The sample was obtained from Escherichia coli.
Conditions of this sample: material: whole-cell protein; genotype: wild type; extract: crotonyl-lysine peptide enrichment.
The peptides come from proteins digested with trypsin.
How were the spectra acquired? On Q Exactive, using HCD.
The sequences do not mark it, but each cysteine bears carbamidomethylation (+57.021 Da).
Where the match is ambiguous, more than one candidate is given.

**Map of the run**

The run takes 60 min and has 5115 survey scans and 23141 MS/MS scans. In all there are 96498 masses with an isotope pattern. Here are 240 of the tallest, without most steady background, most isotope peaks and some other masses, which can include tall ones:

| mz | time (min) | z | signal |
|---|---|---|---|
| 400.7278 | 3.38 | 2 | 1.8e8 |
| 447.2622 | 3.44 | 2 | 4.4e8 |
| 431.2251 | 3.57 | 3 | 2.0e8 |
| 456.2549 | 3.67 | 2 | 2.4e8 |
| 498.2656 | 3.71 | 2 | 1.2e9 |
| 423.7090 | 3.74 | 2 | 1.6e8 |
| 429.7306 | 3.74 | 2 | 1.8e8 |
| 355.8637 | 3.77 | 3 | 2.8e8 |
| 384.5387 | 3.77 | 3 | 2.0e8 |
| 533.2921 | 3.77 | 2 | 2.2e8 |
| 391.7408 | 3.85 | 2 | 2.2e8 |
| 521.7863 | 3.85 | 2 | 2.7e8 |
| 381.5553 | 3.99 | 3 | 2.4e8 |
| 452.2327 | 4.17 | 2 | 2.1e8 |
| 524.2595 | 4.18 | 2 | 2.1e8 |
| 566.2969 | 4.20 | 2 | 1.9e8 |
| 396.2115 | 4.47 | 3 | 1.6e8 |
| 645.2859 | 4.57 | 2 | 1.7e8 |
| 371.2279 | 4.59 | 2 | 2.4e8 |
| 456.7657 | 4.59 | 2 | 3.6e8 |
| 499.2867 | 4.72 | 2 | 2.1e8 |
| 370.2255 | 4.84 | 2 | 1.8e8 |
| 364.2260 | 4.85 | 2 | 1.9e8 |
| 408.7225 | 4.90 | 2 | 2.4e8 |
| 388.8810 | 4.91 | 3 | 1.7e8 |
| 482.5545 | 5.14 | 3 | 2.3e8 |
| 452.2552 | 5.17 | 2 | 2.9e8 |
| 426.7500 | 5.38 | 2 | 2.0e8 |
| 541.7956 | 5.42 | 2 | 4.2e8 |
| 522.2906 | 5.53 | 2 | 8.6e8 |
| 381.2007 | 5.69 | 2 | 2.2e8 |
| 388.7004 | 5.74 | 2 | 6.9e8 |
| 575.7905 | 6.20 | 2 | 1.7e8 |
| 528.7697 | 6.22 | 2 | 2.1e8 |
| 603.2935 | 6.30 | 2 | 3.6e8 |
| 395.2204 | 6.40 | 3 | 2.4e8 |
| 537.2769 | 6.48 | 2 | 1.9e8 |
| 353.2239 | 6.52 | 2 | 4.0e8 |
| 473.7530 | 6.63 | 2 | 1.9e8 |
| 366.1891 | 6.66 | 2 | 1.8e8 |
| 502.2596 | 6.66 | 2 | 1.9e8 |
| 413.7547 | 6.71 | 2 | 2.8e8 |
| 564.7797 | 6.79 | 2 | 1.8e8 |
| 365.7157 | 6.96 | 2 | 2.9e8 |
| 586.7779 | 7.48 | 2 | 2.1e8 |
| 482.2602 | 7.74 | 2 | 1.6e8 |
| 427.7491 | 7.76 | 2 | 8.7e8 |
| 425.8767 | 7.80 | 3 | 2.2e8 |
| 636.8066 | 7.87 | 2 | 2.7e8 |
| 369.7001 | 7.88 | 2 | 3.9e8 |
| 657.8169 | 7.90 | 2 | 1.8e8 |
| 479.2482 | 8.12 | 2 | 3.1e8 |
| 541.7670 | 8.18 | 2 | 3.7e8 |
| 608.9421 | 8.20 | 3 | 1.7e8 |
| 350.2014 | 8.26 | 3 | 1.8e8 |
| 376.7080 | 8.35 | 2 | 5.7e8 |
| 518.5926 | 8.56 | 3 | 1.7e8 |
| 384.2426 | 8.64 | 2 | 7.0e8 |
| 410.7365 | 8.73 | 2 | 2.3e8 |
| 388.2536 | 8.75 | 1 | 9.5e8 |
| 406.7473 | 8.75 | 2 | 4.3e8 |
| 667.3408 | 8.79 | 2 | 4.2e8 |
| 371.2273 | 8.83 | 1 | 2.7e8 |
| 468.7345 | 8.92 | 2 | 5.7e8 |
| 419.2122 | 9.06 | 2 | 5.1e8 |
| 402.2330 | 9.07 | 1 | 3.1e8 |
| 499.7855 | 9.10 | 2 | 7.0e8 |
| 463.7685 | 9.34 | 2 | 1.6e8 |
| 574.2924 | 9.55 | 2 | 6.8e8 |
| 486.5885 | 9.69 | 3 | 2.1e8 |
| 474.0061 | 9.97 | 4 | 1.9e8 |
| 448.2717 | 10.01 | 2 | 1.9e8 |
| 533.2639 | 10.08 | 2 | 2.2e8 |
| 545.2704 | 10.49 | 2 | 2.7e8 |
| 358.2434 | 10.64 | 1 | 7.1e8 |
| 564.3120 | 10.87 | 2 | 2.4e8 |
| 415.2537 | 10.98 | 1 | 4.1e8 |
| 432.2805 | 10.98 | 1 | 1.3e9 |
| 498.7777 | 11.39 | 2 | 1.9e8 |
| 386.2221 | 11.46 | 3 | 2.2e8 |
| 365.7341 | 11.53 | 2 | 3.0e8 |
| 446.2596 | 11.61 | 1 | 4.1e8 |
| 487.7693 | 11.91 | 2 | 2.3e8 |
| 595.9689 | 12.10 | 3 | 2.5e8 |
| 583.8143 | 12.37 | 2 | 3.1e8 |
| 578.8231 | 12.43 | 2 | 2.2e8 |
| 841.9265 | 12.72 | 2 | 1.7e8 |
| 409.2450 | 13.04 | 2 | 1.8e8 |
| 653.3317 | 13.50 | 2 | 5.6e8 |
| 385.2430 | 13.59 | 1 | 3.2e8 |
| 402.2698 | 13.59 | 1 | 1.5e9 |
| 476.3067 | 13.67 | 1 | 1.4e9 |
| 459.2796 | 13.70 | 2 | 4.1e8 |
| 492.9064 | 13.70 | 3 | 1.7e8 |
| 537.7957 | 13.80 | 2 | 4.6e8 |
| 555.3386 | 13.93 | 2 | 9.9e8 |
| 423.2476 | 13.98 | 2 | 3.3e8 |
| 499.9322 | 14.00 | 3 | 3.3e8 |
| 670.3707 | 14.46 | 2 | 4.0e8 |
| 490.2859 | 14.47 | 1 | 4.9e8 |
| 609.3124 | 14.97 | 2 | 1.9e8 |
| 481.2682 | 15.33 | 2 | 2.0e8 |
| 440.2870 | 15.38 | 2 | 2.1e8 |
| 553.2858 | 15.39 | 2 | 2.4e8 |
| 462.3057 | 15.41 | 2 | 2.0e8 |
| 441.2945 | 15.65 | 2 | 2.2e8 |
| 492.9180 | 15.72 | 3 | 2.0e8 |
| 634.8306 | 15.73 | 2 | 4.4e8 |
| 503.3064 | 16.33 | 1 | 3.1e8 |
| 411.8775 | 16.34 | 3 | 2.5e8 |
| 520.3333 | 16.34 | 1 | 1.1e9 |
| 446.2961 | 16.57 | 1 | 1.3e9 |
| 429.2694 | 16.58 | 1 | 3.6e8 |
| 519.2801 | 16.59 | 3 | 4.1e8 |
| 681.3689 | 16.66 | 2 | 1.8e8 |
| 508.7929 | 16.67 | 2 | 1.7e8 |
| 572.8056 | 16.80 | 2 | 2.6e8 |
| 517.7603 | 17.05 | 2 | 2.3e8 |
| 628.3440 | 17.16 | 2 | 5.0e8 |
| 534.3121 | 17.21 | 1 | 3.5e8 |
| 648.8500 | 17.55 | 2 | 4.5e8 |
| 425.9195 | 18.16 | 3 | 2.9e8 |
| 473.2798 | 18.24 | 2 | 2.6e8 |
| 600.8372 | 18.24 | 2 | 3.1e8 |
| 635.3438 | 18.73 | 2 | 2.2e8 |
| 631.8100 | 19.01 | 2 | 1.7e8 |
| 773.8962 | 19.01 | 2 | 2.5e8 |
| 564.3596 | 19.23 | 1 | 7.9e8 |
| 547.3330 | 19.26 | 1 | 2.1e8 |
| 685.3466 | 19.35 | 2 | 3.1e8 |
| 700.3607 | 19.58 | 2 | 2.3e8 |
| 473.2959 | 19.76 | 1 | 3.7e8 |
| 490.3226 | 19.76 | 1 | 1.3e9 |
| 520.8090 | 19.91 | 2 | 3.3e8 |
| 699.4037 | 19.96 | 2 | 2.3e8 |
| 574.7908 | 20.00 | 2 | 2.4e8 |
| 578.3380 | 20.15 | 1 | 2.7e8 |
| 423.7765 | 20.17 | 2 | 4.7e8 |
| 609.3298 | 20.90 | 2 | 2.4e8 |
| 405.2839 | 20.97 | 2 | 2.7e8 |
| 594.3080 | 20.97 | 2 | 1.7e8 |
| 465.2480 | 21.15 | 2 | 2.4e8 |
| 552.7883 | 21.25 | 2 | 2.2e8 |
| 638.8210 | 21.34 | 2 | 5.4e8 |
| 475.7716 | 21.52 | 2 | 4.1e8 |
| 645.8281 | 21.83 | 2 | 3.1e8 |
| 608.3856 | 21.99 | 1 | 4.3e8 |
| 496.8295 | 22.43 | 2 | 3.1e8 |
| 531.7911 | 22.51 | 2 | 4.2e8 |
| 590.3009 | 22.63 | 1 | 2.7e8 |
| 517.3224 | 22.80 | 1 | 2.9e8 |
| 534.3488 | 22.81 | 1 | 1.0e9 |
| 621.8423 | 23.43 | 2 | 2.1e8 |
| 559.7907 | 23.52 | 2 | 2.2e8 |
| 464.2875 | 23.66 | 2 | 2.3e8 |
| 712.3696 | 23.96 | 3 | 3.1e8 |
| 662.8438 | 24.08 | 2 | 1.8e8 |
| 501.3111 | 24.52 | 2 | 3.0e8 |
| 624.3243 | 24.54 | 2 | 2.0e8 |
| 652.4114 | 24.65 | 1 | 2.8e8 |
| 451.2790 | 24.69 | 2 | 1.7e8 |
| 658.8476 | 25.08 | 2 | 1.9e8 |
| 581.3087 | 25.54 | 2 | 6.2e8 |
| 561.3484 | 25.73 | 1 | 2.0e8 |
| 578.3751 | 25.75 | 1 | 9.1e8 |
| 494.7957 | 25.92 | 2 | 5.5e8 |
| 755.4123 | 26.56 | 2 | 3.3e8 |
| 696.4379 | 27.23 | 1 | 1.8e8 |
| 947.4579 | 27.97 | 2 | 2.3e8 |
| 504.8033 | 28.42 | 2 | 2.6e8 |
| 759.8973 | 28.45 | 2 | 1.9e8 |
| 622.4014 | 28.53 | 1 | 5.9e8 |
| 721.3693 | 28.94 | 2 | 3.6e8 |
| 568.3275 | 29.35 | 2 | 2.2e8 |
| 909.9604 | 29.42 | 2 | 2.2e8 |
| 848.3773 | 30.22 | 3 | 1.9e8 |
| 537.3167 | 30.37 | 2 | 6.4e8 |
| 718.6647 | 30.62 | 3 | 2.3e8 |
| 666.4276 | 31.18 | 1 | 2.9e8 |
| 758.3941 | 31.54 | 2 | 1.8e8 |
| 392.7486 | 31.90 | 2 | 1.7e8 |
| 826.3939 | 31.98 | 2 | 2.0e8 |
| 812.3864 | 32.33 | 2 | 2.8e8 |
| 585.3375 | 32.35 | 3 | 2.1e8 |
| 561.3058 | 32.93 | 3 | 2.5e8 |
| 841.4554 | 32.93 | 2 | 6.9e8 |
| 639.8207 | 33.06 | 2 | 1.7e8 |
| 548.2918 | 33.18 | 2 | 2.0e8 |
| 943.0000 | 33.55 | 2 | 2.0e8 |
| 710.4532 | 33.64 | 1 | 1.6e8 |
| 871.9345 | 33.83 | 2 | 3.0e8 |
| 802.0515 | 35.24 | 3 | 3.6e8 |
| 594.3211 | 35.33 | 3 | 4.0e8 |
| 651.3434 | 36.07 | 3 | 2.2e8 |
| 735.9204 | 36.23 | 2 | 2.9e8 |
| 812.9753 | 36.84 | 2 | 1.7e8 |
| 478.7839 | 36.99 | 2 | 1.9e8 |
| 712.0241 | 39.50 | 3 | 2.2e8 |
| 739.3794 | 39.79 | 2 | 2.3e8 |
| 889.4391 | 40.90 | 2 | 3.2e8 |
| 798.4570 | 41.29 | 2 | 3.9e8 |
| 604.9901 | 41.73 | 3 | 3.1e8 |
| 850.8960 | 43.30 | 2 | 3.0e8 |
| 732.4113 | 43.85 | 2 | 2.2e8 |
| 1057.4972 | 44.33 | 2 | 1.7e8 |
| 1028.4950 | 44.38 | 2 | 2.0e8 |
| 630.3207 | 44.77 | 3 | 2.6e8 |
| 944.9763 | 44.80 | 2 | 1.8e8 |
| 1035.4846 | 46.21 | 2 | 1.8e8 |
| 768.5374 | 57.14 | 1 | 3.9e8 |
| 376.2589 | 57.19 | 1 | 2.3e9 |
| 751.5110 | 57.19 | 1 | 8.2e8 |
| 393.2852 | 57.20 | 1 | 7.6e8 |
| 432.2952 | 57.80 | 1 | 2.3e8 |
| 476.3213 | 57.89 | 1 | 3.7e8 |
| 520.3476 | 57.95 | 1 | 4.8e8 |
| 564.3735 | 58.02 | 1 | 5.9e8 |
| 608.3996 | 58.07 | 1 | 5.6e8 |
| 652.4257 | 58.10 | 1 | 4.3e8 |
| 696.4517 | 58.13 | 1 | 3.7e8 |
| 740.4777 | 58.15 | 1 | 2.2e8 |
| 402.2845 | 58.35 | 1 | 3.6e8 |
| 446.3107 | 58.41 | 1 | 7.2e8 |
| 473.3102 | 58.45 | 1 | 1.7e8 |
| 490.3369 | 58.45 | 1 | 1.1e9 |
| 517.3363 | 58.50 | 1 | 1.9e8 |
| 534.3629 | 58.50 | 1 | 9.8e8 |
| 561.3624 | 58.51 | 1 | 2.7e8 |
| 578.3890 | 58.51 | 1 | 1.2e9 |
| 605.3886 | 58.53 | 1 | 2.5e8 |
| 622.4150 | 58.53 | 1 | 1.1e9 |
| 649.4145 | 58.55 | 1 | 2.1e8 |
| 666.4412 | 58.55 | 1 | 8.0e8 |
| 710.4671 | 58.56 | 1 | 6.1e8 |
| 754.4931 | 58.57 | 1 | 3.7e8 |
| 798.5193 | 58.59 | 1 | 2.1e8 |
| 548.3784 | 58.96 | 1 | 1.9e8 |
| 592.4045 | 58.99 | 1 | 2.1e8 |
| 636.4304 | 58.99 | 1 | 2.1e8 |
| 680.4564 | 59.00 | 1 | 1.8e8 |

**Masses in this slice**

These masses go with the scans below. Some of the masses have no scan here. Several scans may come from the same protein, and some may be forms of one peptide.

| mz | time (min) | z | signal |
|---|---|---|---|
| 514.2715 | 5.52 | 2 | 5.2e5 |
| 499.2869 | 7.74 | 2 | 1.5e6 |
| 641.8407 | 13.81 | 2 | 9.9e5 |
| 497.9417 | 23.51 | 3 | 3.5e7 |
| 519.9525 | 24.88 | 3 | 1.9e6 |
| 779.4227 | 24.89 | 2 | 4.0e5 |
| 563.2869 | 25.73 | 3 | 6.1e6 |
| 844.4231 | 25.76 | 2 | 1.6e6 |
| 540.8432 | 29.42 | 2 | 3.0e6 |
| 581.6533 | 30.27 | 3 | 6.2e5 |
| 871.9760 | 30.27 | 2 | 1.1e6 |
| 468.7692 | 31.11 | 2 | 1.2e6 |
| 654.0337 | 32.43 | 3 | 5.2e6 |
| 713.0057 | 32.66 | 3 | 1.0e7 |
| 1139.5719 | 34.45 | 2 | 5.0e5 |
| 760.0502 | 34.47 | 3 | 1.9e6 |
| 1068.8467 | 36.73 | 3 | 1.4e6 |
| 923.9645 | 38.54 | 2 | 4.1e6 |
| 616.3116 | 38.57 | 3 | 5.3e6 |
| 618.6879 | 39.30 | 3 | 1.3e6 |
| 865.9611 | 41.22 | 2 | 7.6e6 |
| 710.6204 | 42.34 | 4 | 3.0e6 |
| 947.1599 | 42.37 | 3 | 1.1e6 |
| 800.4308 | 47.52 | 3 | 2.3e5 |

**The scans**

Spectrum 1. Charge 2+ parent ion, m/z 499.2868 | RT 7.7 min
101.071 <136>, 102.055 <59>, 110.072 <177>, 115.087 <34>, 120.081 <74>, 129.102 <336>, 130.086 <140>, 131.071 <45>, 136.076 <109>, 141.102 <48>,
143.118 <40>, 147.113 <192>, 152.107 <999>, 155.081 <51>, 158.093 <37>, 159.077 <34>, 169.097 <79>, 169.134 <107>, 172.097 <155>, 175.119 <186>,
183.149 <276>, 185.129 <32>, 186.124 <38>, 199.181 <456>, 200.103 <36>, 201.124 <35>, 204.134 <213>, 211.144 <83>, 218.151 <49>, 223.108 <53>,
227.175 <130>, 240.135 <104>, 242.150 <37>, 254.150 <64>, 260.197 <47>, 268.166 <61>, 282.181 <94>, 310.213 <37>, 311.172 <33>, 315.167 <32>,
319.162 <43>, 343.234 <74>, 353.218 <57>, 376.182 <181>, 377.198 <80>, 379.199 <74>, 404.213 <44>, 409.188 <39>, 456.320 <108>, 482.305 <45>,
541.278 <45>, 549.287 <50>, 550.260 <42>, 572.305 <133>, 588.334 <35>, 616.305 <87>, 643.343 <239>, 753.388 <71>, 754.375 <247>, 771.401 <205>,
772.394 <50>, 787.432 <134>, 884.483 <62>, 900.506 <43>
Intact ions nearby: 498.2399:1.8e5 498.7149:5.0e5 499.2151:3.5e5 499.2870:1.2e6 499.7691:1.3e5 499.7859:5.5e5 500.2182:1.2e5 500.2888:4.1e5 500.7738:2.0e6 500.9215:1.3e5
Match: LLQAK[Crotonyl]GDGK
Est. probability: 90%
Source protein: Aldose 1-epimerase (galM, P0A9C3)
Assigned peaks: {"147.113": "y1", "204.134": "y2", "319.162": "y3", "376.182": "y4", "572.305": "y5", "643.343": "y6", "771.401": "y7", "884.483": "y8", "227.175": "b2", "129.102": "y1-H2O", "130.086": "y1-NH3", "186.124": "y2-H2O", "753.388": "y7-H2O", "754.375": "y7-NH3", "377.198": "y7-H2O++", "199.181": "a2", "101.071": "imm(Q)"}

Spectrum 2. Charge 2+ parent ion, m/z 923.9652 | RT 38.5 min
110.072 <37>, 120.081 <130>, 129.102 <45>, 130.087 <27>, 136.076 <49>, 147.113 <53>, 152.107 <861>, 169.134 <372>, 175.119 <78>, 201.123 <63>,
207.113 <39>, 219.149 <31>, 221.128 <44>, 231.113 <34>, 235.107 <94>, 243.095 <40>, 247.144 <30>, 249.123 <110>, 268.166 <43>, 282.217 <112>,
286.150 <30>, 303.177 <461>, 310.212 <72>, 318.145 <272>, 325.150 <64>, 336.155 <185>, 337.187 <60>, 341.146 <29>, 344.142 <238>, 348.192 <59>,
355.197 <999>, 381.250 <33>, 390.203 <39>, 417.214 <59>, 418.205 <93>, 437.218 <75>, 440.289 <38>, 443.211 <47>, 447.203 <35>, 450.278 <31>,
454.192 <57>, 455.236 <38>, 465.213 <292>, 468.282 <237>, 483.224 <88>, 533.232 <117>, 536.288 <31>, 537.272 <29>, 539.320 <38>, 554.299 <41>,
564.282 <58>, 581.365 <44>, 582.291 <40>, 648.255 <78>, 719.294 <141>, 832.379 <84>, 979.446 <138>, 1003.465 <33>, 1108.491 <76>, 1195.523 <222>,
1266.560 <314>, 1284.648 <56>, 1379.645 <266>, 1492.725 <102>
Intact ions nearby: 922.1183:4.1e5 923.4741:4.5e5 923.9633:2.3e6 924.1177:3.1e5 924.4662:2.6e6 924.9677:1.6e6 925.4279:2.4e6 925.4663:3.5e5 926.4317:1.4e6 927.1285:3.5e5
Match: SAK[Crotonyl]IIASEFLADDDQR
Est. probability: 99%
Source protein: Aldose 1-epimerase (galM, P0A9C3)
Assigned peaks: {"175.119": "y1", "303.177": "y2", "418.205": "y3", "533.232": "y4", "648.255": "y5", "719.294": "y6", "832.379": "y7", "979.446": "y8", "1108.491": "y9", "1195.523": "y10", "1266.560": "y11", "1379.645": "y12", "1492.725": "y13", "355.197": "b3", "468.282": "b4", "581.365": "b5", "286.150": "y2-NH3", "337.187": "b3-H2O", "440.289": "a4", "268.166": "internal AK[Crotonyl]", "282.217": "internal K[Crotonyl]I-CO", "310.212": "internal K[Crotonyl]I", "381.250": "internal AK[Crotonyl]I", "390.203": "internal EFL", "120.081": "imm(F)"}

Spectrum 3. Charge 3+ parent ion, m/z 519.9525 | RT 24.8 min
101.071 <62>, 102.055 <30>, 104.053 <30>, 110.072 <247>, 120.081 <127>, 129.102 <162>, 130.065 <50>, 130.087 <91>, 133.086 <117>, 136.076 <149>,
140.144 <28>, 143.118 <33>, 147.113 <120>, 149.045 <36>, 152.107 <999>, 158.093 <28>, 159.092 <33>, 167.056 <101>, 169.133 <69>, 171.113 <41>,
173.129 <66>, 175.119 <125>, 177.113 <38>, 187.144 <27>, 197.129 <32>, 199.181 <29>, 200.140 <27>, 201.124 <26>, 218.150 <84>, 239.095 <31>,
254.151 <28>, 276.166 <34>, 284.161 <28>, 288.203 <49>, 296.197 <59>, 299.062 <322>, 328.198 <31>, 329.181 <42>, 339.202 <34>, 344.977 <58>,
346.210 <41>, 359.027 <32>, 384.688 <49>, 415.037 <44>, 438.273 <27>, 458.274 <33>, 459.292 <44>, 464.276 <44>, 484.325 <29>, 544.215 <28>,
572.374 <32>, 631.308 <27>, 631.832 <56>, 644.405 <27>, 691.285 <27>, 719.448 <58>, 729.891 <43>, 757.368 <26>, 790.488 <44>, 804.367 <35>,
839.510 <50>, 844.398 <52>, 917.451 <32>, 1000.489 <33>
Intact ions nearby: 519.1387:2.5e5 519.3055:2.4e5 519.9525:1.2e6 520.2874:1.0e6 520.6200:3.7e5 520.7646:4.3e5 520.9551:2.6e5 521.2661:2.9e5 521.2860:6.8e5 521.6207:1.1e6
Match: VK[Crotonyl]GYDHAFLLQAK
Est. probability: 99%
Source protein: Aldose 1-epimerase (galM, P0A9C3)
Assigned peaks: {"147.113": "y1", "218.150": "y2", "346.210": "y3", "459.292": "y4", "572.374": "y5", "719.448": "y6", "790.488": "y7", "464.276": "y8++", "631.832": "y11++", "729.891": "y12++", "296.197": "b2", "177.113": "b3++", "631.308": "b5", "384.688": "b6++", "129.102": "y1-H2O", "130.087": "y1-NH3", "200.140": "y2-H2O", "201.124": "y2-NH3", "328.198": "y3-H2O", "329.181": "y3-NH3", "101.071": "imm(Q)", "110.072": "imm(H)", "120.081": "imm(F)", "136.076": "imm(Y)"}

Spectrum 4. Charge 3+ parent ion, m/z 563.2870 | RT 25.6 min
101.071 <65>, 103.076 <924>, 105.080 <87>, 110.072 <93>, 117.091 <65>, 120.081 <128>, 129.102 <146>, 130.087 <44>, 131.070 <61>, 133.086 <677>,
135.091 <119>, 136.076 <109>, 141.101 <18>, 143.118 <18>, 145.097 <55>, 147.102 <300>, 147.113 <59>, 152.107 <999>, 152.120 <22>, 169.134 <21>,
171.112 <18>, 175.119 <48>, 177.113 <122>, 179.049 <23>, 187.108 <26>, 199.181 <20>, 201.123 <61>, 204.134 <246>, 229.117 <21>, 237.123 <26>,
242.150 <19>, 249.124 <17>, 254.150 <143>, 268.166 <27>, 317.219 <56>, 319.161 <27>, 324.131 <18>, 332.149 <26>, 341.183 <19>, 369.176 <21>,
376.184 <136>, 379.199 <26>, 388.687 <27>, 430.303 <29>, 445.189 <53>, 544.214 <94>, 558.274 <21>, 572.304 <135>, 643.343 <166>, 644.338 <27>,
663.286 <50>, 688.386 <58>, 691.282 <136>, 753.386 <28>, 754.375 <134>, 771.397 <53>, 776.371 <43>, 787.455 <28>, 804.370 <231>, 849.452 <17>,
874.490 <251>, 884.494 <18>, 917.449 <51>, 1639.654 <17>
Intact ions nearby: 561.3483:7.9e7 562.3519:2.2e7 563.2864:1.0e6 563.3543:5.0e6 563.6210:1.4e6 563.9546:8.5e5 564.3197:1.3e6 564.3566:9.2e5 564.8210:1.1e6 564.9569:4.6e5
Against scan 1, the neutral mass is about 690.28 Da heavier. Shared peaks include scan 1's y1, y2, y3, y4, y5, y6, y7 and y8. Moved by the same mass: scan 1's b2 to 917.449 (b8 here).
Match: GYDHAFLLQAK[Crotonyl]GDGK
Est. probability: 99%
Source protein: Aldose 1-epimerase (galM, P0A9C3)
Assigned peaks: {"147.113": "y1", "204.134": "y2", "319.161": "y3", "376.184": "y4", "572.304": "y5", "643.343": "y6", "771.397": "y7", "884.494": "y8", "544.214": "b5", "691.282": "b6", "804.370": "b7", "917.449": "b8", "129.102": "y1-H2O", "130.087": "y1-NH3", "187.108": "y2-NH3", "753.386": "y7-H2O", "754.375": "y7-NH3", "663.286": "a6", "776.371": "a7", "324.131": "internal DHA", "369.176": "internal K[Crotonyl]GD", "101.071": "imm(Q)", "110.072": "imm(H)", "120.081": "imm(F)", "136.076": "imm(Y)"}

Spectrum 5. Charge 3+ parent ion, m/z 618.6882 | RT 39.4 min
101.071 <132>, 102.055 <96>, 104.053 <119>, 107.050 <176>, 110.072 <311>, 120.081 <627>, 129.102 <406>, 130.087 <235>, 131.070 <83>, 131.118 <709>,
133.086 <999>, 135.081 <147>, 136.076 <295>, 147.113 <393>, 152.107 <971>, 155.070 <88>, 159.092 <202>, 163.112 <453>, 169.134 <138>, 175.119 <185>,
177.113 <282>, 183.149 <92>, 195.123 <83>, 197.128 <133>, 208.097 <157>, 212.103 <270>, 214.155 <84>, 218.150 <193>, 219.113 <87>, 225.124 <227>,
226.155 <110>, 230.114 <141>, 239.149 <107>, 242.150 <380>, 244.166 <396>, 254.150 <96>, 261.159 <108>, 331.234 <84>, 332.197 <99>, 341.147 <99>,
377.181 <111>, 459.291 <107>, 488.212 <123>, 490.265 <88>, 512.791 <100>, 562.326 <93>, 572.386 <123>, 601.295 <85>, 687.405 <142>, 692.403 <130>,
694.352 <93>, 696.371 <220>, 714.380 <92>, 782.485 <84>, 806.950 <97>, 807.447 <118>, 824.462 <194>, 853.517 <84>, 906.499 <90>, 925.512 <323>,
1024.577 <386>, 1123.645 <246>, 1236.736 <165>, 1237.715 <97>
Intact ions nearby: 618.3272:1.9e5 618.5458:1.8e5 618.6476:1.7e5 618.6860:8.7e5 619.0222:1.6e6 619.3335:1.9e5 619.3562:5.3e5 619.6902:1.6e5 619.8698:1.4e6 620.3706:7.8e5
Match: LQGTAFLVVTHDLQLAK
Est. probability: 99%
Source protein: Lipoprotein-releasing system ATP-binding protein LolD (lolD, Q8X8E3)
Assigned peaks: {"147.113": "y1", "218.150": "y2", "331.234": "y3", "459.291": "y4", "687.405": "y6", "824.462": "y7", "925.512": "y8", "1024.577": "y9", "512.791": "y9++", "1123.645": "y10", "562.326": "y10++", "1236.736": "y11", "692.403": "y12++", "806.950": "y15++", "242.150": "b2", "129.102": "y1-H2O", "130.087": "y1-NH3", "807.447": "y7-NH3", "225.124": "b2-NH3", "601.295": "b6-NH3", "714.380": "b7-NH3", "214.155": "a2", "212.103": "internal GTA-H2O", "230.114": "internal GTA", "332.197": "internal AFL", "377.181": "internal GTAF", "101.071": "imm(Q)", "110.072": "imm(H)", "120.081": "imm(F)"}

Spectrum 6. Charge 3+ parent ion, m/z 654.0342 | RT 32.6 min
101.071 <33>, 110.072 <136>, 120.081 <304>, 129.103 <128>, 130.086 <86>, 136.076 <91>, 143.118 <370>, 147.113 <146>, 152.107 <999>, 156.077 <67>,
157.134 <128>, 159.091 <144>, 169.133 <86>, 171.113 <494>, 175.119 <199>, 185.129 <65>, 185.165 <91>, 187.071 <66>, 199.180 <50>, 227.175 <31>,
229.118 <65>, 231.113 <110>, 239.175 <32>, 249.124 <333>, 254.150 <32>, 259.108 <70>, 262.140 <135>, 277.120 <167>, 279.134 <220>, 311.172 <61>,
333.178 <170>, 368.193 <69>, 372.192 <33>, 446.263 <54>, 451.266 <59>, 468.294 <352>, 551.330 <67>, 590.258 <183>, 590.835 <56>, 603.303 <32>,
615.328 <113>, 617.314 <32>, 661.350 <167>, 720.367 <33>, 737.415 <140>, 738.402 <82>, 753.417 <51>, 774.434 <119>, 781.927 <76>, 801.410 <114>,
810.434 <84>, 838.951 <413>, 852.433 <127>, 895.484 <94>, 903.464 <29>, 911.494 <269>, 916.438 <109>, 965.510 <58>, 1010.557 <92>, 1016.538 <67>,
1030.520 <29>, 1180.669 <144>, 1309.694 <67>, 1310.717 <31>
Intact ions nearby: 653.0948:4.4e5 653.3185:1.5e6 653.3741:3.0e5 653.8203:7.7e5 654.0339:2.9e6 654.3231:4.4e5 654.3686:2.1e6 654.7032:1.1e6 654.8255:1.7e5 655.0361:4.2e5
Match: none found

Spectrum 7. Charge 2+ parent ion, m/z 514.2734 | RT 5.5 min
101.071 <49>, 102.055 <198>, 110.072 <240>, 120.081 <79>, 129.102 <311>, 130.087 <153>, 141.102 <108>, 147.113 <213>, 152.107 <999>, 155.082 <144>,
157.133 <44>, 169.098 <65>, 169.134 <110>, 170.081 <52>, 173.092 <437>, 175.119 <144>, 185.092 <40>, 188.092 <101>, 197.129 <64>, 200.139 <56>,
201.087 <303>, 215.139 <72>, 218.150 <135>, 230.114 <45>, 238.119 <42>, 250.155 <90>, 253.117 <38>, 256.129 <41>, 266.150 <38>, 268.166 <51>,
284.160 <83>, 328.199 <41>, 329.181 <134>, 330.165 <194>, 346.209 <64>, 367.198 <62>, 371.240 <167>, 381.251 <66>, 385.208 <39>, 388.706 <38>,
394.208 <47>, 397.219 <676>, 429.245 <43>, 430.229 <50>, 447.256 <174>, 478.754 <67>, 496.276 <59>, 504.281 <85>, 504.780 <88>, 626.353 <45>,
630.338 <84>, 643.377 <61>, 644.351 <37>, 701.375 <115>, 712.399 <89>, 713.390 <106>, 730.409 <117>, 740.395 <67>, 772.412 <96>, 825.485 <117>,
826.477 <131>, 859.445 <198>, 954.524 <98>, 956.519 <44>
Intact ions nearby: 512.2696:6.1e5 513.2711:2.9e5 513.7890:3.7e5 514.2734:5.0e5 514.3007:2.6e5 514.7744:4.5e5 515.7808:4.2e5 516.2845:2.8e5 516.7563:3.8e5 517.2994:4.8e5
Match: APSAAMQK[Crotonyl]R
Est. probability: 90%
Source protein: Sodium/proline symporter (putP, P07117)
Assigned peaks: {"175.119": "y1", "371.240": "y2", "630.338": "y4", "701.375": "y5", "772.412": "y6", "859.445": "y7", "430.229": "y7++", "478.754": "y8++", "169.098": "b2", "256.129": "b3", "238.119": "b3-H2O", "141.102": "a2", "101.071": "imm(Q)"}

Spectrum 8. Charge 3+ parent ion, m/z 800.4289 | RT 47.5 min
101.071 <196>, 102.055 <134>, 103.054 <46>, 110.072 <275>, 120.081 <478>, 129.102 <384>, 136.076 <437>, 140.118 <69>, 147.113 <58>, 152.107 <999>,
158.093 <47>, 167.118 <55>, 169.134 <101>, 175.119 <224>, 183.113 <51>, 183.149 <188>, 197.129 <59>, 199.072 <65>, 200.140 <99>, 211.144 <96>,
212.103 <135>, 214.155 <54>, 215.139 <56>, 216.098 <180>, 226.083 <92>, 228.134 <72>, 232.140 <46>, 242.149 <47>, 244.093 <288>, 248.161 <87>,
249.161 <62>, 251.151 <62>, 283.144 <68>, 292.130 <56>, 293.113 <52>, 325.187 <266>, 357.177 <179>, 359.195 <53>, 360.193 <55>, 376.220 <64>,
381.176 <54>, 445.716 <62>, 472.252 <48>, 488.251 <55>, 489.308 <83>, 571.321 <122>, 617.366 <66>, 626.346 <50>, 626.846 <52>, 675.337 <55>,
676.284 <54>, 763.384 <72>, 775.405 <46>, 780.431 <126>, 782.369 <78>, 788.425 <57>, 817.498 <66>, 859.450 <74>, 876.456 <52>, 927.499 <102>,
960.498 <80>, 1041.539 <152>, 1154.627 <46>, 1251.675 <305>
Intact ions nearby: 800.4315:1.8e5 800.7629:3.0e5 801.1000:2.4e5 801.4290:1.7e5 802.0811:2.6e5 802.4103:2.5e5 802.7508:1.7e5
Match: unknown

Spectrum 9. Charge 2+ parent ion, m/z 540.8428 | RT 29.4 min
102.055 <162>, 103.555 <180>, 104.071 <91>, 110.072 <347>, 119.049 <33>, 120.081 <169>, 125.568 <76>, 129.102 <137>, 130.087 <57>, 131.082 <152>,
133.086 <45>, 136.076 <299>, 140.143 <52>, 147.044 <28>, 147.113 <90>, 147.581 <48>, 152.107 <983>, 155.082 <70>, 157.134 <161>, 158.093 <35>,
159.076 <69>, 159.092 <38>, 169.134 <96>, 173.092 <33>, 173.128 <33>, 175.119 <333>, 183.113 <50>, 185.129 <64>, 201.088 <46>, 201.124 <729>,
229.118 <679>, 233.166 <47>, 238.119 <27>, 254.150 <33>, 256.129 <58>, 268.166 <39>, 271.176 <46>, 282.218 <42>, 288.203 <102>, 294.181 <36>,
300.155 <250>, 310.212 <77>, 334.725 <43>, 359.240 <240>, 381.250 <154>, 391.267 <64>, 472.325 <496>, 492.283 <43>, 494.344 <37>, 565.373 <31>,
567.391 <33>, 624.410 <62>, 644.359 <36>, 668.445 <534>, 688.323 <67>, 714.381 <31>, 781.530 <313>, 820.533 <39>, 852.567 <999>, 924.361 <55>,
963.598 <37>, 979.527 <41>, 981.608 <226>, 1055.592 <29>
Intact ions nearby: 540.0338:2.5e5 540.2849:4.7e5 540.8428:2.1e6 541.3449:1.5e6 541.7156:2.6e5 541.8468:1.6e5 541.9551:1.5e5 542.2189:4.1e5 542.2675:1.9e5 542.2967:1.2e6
Match: VEALK[Crotonyl]LAIR
Est. probability: 99%
Source protein: Negative regulator of flagellin synthesis (flgM, P0AEM4)
Assigned peaks: {"175.119": "y1", "288.203": "y2", "359.240": "y3", "472.325": "y4", "668.445": "y5", "334.725": "y5++", "781.530": "y6", "391.267": "y6++", "852.567": "y7", "981.608": "y8", "229.118": "b2", "300.155": "b3", "158.093": "y1-NH3", "271.176": "y2-NH3", "963.598": "y8-H2O", "201.124": "a2", "157.134": "internal AL-CO", "173.092": "internal EA-CO", "185.129": "internal AL", "201.088": "internal EA", "282.218": "internal LK[Crotonyl]-CO", "310.212": "internal LK[Crotonyl]", "381.250": "internal ALK[Crotonyl]", "102.055": "imm(E)"}

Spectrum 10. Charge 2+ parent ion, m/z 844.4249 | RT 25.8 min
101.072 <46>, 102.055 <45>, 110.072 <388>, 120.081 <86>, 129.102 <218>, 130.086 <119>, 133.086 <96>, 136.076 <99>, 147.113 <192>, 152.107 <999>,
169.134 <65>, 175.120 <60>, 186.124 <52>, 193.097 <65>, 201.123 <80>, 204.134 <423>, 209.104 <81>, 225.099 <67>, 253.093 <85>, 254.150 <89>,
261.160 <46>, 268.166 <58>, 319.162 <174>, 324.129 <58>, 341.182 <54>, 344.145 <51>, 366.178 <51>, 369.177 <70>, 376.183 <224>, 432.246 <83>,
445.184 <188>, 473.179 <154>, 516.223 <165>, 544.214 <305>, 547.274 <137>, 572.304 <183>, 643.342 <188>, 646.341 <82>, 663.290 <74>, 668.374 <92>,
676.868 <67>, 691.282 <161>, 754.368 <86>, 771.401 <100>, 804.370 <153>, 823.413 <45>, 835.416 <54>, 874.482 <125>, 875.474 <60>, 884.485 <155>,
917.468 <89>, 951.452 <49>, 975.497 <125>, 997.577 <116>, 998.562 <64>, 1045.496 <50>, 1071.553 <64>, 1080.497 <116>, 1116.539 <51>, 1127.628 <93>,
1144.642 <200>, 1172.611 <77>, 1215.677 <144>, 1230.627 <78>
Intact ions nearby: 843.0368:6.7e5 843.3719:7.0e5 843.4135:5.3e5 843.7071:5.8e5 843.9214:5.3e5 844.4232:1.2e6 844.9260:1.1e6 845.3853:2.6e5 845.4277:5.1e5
The same neutral mass as scan 4, at another charge and at about the same time. Recurring here: scan 4's y1, y2, y3, y4, y5, y6, y7 and y8.
Match: GYDHAFLLQAK[Crotonyl]GDGK
Est. probability: 99%
Source protein: Aldose 1-epimerase (galM, P0A9C3)
Assigned peaks: {"147.113": "y1", "204.134": "y2", "319.162": "y3", "376.183": "y4", "572.304": "y5", "643.342": "y6", "771.401": "y7", "884.485": "y8", "997.577": "y9", "1144.642": "y10", "1215.677": "y11", "676.868": "y12++", "473.179": "b4", "544.214": "b5", "691.282": "b6", "804.370": "b7", "1116.539": "b10", "129.102": "y1-H2O", "130.086": "y1-NH3", "186.124": "y2-H2O", "754.368": "y7-NH3", "193.097": "a2", "445.184": "a4", "516.223": "a5", "663.290": "a6", "835.416": "parent-H2O++", "209.104": "internal HA", "225.099": "internal DH-CO", "253.093": "internal DH", "254.150": "internal K[Crotonyl]G", "261.160": "internal FL", "268.166": "internal AK[Crotonyl]", "324.129": "internal DHA", "369.177": "internal K[Crotonyl]GD", "101.072": "imm(Q)", "110.072": "imm(H)", "120.081": "imm(F)", "136.076": "imm(Y)"}

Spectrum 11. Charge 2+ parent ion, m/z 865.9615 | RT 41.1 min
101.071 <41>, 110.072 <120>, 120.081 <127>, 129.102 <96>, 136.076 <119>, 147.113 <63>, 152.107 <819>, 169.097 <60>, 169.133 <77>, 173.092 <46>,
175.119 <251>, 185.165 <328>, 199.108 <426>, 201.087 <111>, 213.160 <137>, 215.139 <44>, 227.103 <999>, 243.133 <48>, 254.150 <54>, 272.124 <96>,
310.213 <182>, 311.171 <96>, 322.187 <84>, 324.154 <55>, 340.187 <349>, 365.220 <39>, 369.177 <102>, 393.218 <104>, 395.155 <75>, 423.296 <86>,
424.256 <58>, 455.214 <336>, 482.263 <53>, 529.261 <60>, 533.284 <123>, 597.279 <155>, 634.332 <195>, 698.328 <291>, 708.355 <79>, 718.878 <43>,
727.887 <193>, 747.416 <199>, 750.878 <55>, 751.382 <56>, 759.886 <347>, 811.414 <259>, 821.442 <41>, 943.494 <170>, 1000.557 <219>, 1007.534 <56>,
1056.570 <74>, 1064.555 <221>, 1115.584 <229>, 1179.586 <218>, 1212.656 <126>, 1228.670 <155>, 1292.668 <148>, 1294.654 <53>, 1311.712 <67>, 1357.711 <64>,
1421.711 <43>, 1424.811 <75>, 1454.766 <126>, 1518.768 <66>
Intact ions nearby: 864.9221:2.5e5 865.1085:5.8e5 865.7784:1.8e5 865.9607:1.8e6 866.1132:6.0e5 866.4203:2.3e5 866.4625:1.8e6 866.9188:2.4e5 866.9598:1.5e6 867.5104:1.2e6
Match: no peptide assigned

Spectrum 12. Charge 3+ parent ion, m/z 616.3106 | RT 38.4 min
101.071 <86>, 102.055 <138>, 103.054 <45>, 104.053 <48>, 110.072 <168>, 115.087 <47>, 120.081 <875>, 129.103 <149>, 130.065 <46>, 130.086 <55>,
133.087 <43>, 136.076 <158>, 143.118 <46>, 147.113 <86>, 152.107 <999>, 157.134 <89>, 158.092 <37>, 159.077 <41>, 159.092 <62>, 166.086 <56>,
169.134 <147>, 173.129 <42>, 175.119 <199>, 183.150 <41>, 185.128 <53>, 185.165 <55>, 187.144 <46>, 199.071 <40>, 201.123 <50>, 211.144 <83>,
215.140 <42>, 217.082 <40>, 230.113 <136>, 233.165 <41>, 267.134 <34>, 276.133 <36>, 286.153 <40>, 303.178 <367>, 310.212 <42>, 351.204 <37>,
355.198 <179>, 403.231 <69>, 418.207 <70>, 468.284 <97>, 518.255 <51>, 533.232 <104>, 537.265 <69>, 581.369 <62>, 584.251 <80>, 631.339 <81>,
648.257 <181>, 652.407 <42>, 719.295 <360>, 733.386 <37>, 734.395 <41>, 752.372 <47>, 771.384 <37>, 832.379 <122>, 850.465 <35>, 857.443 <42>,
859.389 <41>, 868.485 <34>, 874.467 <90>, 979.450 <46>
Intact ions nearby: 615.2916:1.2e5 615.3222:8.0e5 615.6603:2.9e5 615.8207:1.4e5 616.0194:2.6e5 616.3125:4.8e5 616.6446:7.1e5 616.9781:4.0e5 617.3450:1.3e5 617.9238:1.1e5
The same neutral mass as scan 2, in a different charge state and at about the same time. The peaks in common include that scan's y1, y2, y3, y4, y5, y6, y7 and y8.
Match: SAK[Crotonyl]IIASEFLADDDQR
Est. probability: 99%
Source protein: Aldose 1-epimerase (galM, P0A9C3)
Assigned peaks: {"175.119": "y1", "303.178": "y2", "418.207": "y3", "533.232": "y4", "648.257": "y5", "719.295": "y6", "832.379": "y7", "979.450": "y8", "159.077": "b2", "355.198": "b3", "468.284": "b4", "581.369": "b5", "652.407": "b6", "868.485": "b8", "158.092": "y1-NH3", "286.153": "y2-NH3", "850.465": "b8-H2O", "157.134": "internal IA-CO", "185.128": "internal IA", "199.071": "internal SE-H2O", "217.082": "internal SE", "310.212": "internal K[Crotonyl]I", "101.071": "imm(Q)", "102.055": "imm(E)", "120.081": "imm(F)"}

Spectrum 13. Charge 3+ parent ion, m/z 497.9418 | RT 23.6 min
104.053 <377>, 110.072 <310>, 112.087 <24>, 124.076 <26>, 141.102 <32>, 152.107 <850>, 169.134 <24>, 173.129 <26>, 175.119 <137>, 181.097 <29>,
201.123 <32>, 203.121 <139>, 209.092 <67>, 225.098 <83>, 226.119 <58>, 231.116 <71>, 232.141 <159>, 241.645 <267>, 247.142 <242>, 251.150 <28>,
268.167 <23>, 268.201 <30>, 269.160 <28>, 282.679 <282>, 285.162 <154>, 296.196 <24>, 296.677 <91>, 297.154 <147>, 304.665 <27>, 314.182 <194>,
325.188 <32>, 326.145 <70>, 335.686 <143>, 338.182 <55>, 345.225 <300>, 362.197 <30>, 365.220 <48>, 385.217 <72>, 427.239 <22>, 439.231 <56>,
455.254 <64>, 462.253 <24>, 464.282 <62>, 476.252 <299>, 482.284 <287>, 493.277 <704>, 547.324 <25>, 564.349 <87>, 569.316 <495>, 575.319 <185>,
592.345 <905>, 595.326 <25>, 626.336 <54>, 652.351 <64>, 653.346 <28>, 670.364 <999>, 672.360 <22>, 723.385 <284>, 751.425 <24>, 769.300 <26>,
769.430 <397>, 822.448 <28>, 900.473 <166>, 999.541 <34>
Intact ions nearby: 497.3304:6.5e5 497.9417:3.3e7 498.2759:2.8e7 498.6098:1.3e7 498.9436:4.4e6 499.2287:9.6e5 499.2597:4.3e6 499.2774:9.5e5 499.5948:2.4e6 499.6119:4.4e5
Match: unidentified

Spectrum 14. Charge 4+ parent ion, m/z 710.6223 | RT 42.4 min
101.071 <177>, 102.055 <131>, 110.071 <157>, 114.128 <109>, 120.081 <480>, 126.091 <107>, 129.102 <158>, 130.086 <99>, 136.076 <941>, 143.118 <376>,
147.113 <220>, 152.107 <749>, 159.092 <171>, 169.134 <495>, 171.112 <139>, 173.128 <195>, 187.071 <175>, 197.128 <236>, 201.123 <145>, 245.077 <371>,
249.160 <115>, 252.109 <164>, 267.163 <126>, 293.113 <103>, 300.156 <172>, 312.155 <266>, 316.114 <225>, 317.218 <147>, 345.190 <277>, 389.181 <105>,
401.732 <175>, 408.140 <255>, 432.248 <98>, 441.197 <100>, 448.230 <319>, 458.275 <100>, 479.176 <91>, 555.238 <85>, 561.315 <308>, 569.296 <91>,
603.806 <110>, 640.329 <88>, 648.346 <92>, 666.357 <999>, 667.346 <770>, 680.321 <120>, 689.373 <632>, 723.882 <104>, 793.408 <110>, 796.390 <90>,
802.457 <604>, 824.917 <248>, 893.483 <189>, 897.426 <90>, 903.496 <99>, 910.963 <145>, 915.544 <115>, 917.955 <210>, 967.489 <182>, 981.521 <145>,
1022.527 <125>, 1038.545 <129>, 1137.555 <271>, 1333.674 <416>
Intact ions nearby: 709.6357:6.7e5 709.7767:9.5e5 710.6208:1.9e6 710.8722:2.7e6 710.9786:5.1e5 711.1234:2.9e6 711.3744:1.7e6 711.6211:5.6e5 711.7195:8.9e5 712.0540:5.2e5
Match: NHK[Crotonyl]LQILADEYLPVDEGGIPHDGLK
Est. probability: 99%
Source protein: Aldose 1-epimerase (galM, P0A9C3)
Assigned peaks: {"147.113": "y1", "317.218": "y3", "432.248": "y4", "666.357": "y6", "893.483": "y9", "1022.527": "y10", "1137.555": "y11", "1333.674": "y13", "667.346": "y13++", "723.882": "y14++", "252.109": "b2", "448.230": "b3", "561.315": "b4", "689.373": "b5", "345.190": "b5++", "802.457": "b6", "401.732": "b6++", "915.544": "b7", "458.275": "b7++", "129.102": "y1-H2O", "130.086": "y1-NH3", "648.346": "y6-H2O", "143.118": "internal GI-CO", "169.134": "internal PV-CO", "171.112": "internal GI", "187.071": "internal AD", "197.128": "internal PV", "245.077": "internal DE", "293.113": "internal EY", "300.156": "internal LAD", "312.155": "internal PVD", "316.114": "internal ADE", "408.140": "internal DEY", "441.197": "internal PVDE", "479.176": "internal ADEY", "555.238": "internal PVDEGG", "101.071": "imm(Q)", "102.055": "imm(E)", "110.071": "imm(H)", "136.076": "imm(Y)"}

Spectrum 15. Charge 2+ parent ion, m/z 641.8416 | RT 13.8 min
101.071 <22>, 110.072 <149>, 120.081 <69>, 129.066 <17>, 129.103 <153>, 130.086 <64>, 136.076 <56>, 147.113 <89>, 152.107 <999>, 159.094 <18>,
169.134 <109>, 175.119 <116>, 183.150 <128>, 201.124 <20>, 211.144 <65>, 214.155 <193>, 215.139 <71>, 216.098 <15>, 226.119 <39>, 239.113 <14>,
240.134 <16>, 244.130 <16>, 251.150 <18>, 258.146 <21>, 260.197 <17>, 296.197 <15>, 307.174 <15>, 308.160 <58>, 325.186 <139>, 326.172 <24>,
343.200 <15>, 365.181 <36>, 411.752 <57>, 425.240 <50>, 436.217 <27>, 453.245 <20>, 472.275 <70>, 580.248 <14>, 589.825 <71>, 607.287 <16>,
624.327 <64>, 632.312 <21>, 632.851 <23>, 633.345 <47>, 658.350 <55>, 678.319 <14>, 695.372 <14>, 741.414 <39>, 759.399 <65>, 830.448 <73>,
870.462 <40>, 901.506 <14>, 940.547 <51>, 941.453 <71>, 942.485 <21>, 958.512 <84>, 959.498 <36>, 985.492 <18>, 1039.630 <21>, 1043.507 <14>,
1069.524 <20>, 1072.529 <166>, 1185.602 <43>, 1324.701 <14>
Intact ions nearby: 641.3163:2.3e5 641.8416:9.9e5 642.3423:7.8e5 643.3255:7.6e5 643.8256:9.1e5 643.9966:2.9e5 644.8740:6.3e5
Match: PINQESAATK[Crotonyl]R
Est. probability: 90%
Source protein: Periplasmic murein peptide-binding protein MppA (mppA, P77348)
Assigned peaks: {"175.119": "y1", "830.448": "y7", "958.512": "y8", "1072.529": "y9", "1185.602": "y10", "211.144": "b2", "325.186": "b3", "453.245": "b4", "941.453": "y8-NH3", "307.174": "b3-H2O", "308.160": "b3-NH3", "436.217": "b4-NH3", "183.150": "a2", "226.119": "internal AAT-H2O", "244.130": "internal AAT", "101.071": "imm(Q)"}

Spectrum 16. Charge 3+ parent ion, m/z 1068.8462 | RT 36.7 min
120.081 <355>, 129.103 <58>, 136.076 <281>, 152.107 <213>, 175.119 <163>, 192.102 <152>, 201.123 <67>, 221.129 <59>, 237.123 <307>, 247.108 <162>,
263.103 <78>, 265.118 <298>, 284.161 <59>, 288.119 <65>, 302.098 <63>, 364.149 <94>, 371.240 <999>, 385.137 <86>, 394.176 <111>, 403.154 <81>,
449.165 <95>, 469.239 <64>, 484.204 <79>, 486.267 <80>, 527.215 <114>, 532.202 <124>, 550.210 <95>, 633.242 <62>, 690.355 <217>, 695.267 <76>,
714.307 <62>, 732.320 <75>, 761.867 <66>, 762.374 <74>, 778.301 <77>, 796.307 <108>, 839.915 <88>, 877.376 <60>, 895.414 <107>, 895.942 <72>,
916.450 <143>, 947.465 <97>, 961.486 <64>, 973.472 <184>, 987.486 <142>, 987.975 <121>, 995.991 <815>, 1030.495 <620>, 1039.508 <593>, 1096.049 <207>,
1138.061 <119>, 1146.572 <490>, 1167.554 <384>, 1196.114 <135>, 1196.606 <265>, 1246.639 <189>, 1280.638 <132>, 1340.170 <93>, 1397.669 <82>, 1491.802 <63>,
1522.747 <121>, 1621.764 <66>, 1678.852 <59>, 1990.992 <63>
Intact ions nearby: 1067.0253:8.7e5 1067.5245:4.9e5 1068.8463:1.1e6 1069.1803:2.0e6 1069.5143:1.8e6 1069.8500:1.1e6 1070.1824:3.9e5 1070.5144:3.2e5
Match: YTFDGETVTLSPSQGVNQLHGGPEGFDK[Crotonyl]R
Est. probability: 99%
Source protein: Aldose 1-epimerase (galM, P0A9C3)
Assigned peaks: {"175.119": "y1", "371.240": "y2", "486.267": "y3", "690.355": "y5", "916.450": "y7", "973.472": "y8", "1030.495": "y9", "1167.554": "y10", "1280.638": "y11", "1522.747": "y13", "761.867": "y13++", "839.915": "y15++", "947.465": "y17++", "995.991": "y18++", "1039.508": "y19++", "1096.049": "y20++", "1146.572": "y21++", "1196.114": "y22++", "1246.639": "y23++", "265.118": "b2", "527.215": "b4", "469.239": "y3-NH3", "987.486": "y18-NH3++", "1138.061": "y21-NH3++", "247.108": "b2-H2O", "394.176": "b3-H2O", "695.267": "b6-H2O", "796.307": "b7-H2O", "237.123": "a2", "201.123": "internal TV", "263.103": "internal FD", "288.119": "internal GET", "302.098": "internal DGE", "364.149": "internal TFD", "449.165": "internal FDGE", "120.081": "imm(F)", "136.076": "imm(Y)", "762.374": "y13++ isotope", "1196.606": "y22++ isotope"}

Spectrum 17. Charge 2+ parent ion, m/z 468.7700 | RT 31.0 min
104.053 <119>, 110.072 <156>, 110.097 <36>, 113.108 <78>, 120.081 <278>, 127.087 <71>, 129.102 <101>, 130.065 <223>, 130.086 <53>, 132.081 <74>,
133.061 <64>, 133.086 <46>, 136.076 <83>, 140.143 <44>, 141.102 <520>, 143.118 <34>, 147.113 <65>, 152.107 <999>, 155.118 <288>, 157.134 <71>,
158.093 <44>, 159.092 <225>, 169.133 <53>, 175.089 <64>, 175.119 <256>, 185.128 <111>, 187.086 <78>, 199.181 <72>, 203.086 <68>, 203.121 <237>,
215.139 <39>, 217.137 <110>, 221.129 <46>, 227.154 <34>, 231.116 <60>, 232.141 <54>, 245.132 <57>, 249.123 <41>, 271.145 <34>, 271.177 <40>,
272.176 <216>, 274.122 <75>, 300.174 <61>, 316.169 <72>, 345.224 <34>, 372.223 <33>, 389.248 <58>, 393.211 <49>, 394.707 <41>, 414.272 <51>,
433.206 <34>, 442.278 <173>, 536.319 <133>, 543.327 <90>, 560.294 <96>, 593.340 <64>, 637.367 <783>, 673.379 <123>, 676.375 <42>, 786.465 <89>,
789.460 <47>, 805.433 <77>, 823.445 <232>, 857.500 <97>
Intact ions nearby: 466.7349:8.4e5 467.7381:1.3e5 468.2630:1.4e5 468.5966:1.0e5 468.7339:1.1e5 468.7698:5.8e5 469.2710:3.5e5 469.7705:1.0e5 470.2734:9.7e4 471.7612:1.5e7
Match: IWTFTLR
Est. probability: 99%
Source protein: Periplasmic murein peptide-binding protein MppA (mppA, P77348)
Assigned peaks: {"175.119": "y1", "389.248": "y3", "536.319": "y4", "637.367": "y5", "823.445": "y6", "300.174": "b2", "158.093": "y1-NH3", "271.177": "y2-NH3", "372.223": "y3-NH3", "805.433": "y6-H2O", "272.176": "a2", "120.081": "imm(F)", "159.092": "imm(W)"}

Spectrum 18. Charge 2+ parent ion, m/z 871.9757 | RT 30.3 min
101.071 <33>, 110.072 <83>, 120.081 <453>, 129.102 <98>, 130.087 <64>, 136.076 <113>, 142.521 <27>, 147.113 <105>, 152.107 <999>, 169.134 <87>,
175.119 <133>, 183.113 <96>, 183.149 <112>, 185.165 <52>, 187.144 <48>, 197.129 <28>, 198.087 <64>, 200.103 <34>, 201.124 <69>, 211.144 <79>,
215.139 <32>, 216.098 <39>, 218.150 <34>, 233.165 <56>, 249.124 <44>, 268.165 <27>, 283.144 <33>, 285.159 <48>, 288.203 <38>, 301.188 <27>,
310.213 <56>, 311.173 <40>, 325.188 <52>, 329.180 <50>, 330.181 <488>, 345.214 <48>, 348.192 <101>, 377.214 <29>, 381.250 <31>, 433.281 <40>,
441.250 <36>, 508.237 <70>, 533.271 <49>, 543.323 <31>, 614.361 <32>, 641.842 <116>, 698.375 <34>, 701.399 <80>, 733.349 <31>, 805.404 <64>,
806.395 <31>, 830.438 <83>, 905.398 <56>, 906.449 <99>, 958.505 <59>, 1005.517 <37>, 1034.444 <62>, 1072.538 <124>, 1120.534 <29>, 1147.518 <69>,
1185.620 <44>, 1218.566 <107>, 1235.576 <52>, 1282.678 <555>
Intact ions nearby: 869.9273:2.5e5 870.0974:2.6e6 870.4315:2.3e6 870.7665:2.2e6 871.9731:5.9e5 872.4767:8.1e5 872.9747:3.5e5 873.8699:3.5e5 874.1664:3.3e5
Relative to scan 15, this peptide measures about 460.27 Da heavier. The peaks in common include that scan's y1, y7, y8, y9 and y10.
Match: VTFLPINQESAATK[Crotonyl]R
Est. probability: 99%
Source protein: Periplasmic murein peptide-binding protein MppA (mppA, P77348)
Assigned peaks: {"175.119": "y1", "543.323": "y4", "614.361": "y5", "701.399": "y6", "830.438": "y7", "958.505": "y8", "1072.538": "y9", "1185.620": "y10", "1282.678": "y11", "641.842": "y11++", "201.124": "b2", "348.192": "b3", "183.113": "b2-H2O", "330.181": "b3-H2O", "183.149": "internal LP-CO", "211.144": "internal LP", "249.124": "internal TF", "325.188": "internal PIN", "101.071": "imm(Q)", "120.081": "imm(F)"}

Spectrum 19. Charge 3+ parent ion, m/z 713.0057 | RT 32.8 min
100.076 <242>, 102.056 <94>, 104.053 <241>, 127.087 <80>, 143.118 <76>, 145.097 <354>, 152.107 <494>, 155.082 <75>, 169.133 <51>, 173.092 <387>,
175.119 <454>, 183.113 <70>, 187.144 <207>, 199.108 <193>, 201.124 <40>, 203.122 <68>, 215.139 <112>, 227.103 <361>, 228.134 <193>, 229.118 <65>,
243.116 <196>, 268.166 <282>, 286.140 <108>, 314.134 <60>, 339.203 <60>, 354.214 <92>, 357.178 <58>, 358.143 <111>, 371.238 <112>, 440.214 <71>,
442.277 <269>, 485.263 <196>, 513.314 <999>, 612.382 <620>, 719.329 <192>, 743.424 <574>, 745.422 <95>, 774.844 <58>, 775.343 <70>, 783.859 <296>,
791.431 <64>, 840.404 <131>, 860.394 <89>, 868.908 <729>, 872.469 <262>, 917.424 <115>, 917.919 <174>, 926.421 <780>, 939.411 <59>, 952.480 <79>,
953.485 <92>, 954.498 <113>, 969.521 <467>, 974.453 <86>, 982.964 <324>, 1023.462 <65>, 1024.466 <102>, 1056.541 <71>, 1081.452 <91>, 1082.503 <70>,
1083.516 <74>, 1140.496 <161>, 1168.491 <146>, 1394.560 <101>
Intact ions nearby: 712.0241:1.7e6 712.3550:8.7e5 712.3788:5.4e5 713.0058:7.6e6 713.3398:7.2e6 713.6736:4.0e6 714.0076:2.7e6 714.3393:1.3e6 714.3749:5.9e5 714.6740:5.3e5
Match: unknown

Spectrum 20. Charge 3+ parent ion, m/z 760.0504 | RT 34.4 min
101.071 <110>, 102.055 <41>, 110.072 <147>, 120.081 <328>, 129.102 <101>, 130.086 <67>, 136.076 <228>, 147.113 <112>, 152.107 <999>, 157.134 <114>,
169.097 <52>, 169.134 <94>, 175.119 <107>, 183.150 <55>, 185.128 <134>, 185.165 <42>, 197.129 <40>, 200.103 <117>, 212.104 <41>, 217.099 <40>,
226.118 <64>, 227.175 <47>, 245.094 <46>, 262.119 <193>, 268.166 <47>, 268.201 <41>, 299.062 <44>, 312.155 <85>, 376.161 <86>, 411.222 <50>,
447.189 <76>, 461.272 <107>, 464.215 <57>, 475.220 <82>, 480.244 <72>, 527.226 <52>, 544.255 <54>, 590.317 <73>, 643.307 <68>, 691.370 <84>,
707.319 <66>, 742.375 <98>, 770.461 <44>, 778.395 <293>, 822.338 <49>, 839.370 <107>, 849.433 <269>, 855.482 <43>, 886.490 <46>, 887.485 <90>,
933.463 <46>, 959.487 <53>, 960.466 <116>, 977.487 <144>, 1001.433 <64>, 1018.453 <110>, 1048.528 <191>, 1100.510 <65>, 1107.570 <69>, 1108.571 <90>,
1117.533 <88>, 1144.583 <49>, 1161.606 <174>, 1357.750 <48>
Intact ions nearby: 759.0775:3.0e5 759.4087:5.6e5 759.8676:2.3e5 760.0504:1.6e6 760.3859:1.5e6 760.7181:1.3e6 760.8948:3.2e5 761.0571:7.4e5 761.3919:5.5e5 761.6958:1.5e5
Match: FNNPAYDK[Crotonyl]VLAQASTENTVK
Est. probability: 99%
Source protein: Periplasmic murein peptide-binding protein MppA (mppA, P77348)
Assigned peaks: {"147.113": "y1", "461.272": "y4", "590.317": "y5", "691.370": "y6", "778.395": "y7", "849.433": "y8", "977.487": "y9", "1048.528": "y10", "1161.606": "y11", "262.119": "b2", "376.161": "b3", "544.255": "b5", "707.319": "b6", "822.338": "b7", "1018.453": "b8", "1117.533": "b9", "129.102": "y1-H2O", "130.086": "y1-NH3", "959.487": "y9-H2O", "960.466": "y9-NH3", "480.244": "y9-H2O++", "1144.583": "y11-NH3", "245.094": "b2-NH3", "527.226": "b5-NH3", "1001.433": "b8-NH3", "1100.510": "b9-NH3", "742.375": "b13-NH3++", "157.134": "internal LA-CO", "169.097": "internal PA", "185.128": "internal LA", "200.103": "internal AQ", "212.104": "internal NP", "312.155": "internal DK[Crotonyl]", "411.222": "internal DK[Crotonyl]V", "447.189": "internal PAYD", "475.220": "internal YDK[Crotonyl]", "643.307": "internal PAYDK[Crotonyl]", "101.071": "imm(Q)", "102.055": "imm(E)", "120.081": "imm(F)", "136.076": "imm(Y)"}

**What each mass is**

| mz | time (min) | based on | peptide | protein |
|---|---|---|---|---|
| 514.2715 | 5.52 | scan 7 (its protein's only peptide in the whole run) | APSAAMQK[Crotonyl]R | putP (rests on one peptide) |
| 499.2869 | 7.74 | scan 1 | LLQAK[Crotonyl]GDGK | galM |
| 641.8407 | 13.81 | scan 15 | PINQESAATK[Crotonyl]R | mppA |
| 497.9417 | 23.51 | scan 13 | not assigned | - |
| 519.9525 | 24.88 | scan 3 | VK[Crotonyl]GYDHAFLLQAK | galM |
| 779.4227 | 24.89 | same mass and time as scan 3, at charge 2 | VK[Crotonyl]GYDHAFLLQAK | galM |
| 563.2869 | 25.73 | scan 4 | GYDHAFLLQAK[Crotonyl]GDGK | galM |
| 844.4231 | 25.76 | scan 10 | GYDHAFLLQAK[Crotonyl]GDGK | galM |
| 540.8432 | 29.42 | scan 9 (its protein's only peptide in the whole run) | VEALK[Crotonyl]LAIR | flgM (rests on one peptide) |
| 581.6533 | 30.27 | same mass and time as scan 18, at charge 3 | VTFLPINQESAATK[Crotonyl]R | mppA |
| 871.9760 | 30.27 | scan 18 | VTFLPINQESAATK[Crotonyl]R | mppA |
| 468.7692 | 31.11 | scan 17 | IWTFTLR | mppA |
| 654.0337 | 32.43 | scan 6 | not assigned | - |
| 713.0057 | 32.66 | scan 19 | not assigned | - |
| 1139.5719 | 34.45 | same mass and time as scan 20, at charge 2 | FNNPAYDK[Crotonyl]VLAQASTENTVK | mppA |
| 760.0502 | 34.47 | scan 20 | FNNPAYDK[Crotonyl]VLAQASTENTVK | mppA |
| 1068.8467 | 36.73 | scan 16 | YTFDGETVTLSPSQGVNQLHGGPEGFDK[Crotonyl]R | galM |
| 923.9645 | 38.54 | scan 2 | SAK[Crotonyl]IIASEFLADDDQR | galM |
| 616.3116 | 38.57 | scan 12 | SAK[Crotonyl]IIASEFLADDDQR | galM |
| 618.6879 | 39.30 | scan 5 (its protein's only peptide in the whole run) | LQGTAFLVVTHDLQLAK | lolD (rests on one peptide) |
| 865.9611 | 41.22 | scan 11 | not assigned | - |
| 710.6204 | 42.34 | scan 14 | NHK[Crotonyl]LQILADEYLPVDEGGIPHDGLK | galM |
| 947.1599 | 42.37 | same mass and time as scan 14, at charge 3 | NHK[Crotonyl]LQILADEYLPVDEGGIPHDGLK | galM |
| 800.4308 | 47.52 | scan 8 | not assigned | - |

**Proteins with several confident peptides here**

- Scans 1, 2, 3, 4, 10, 12, 14 and 16: 6 peptides of Aldose 1-epimerase (galM, P0A9C3). These scans cover residues 85-113, 189-213, 224-239 and 241-257 of its 346 residues.
- Scans 15, 17, 18 and 20: 4 peptides of Periplasmic murein peptide-binding protein MppA (mppA, P77348). These scans cover residues 93-99, 242-256 and 461-480 of its 537 residues.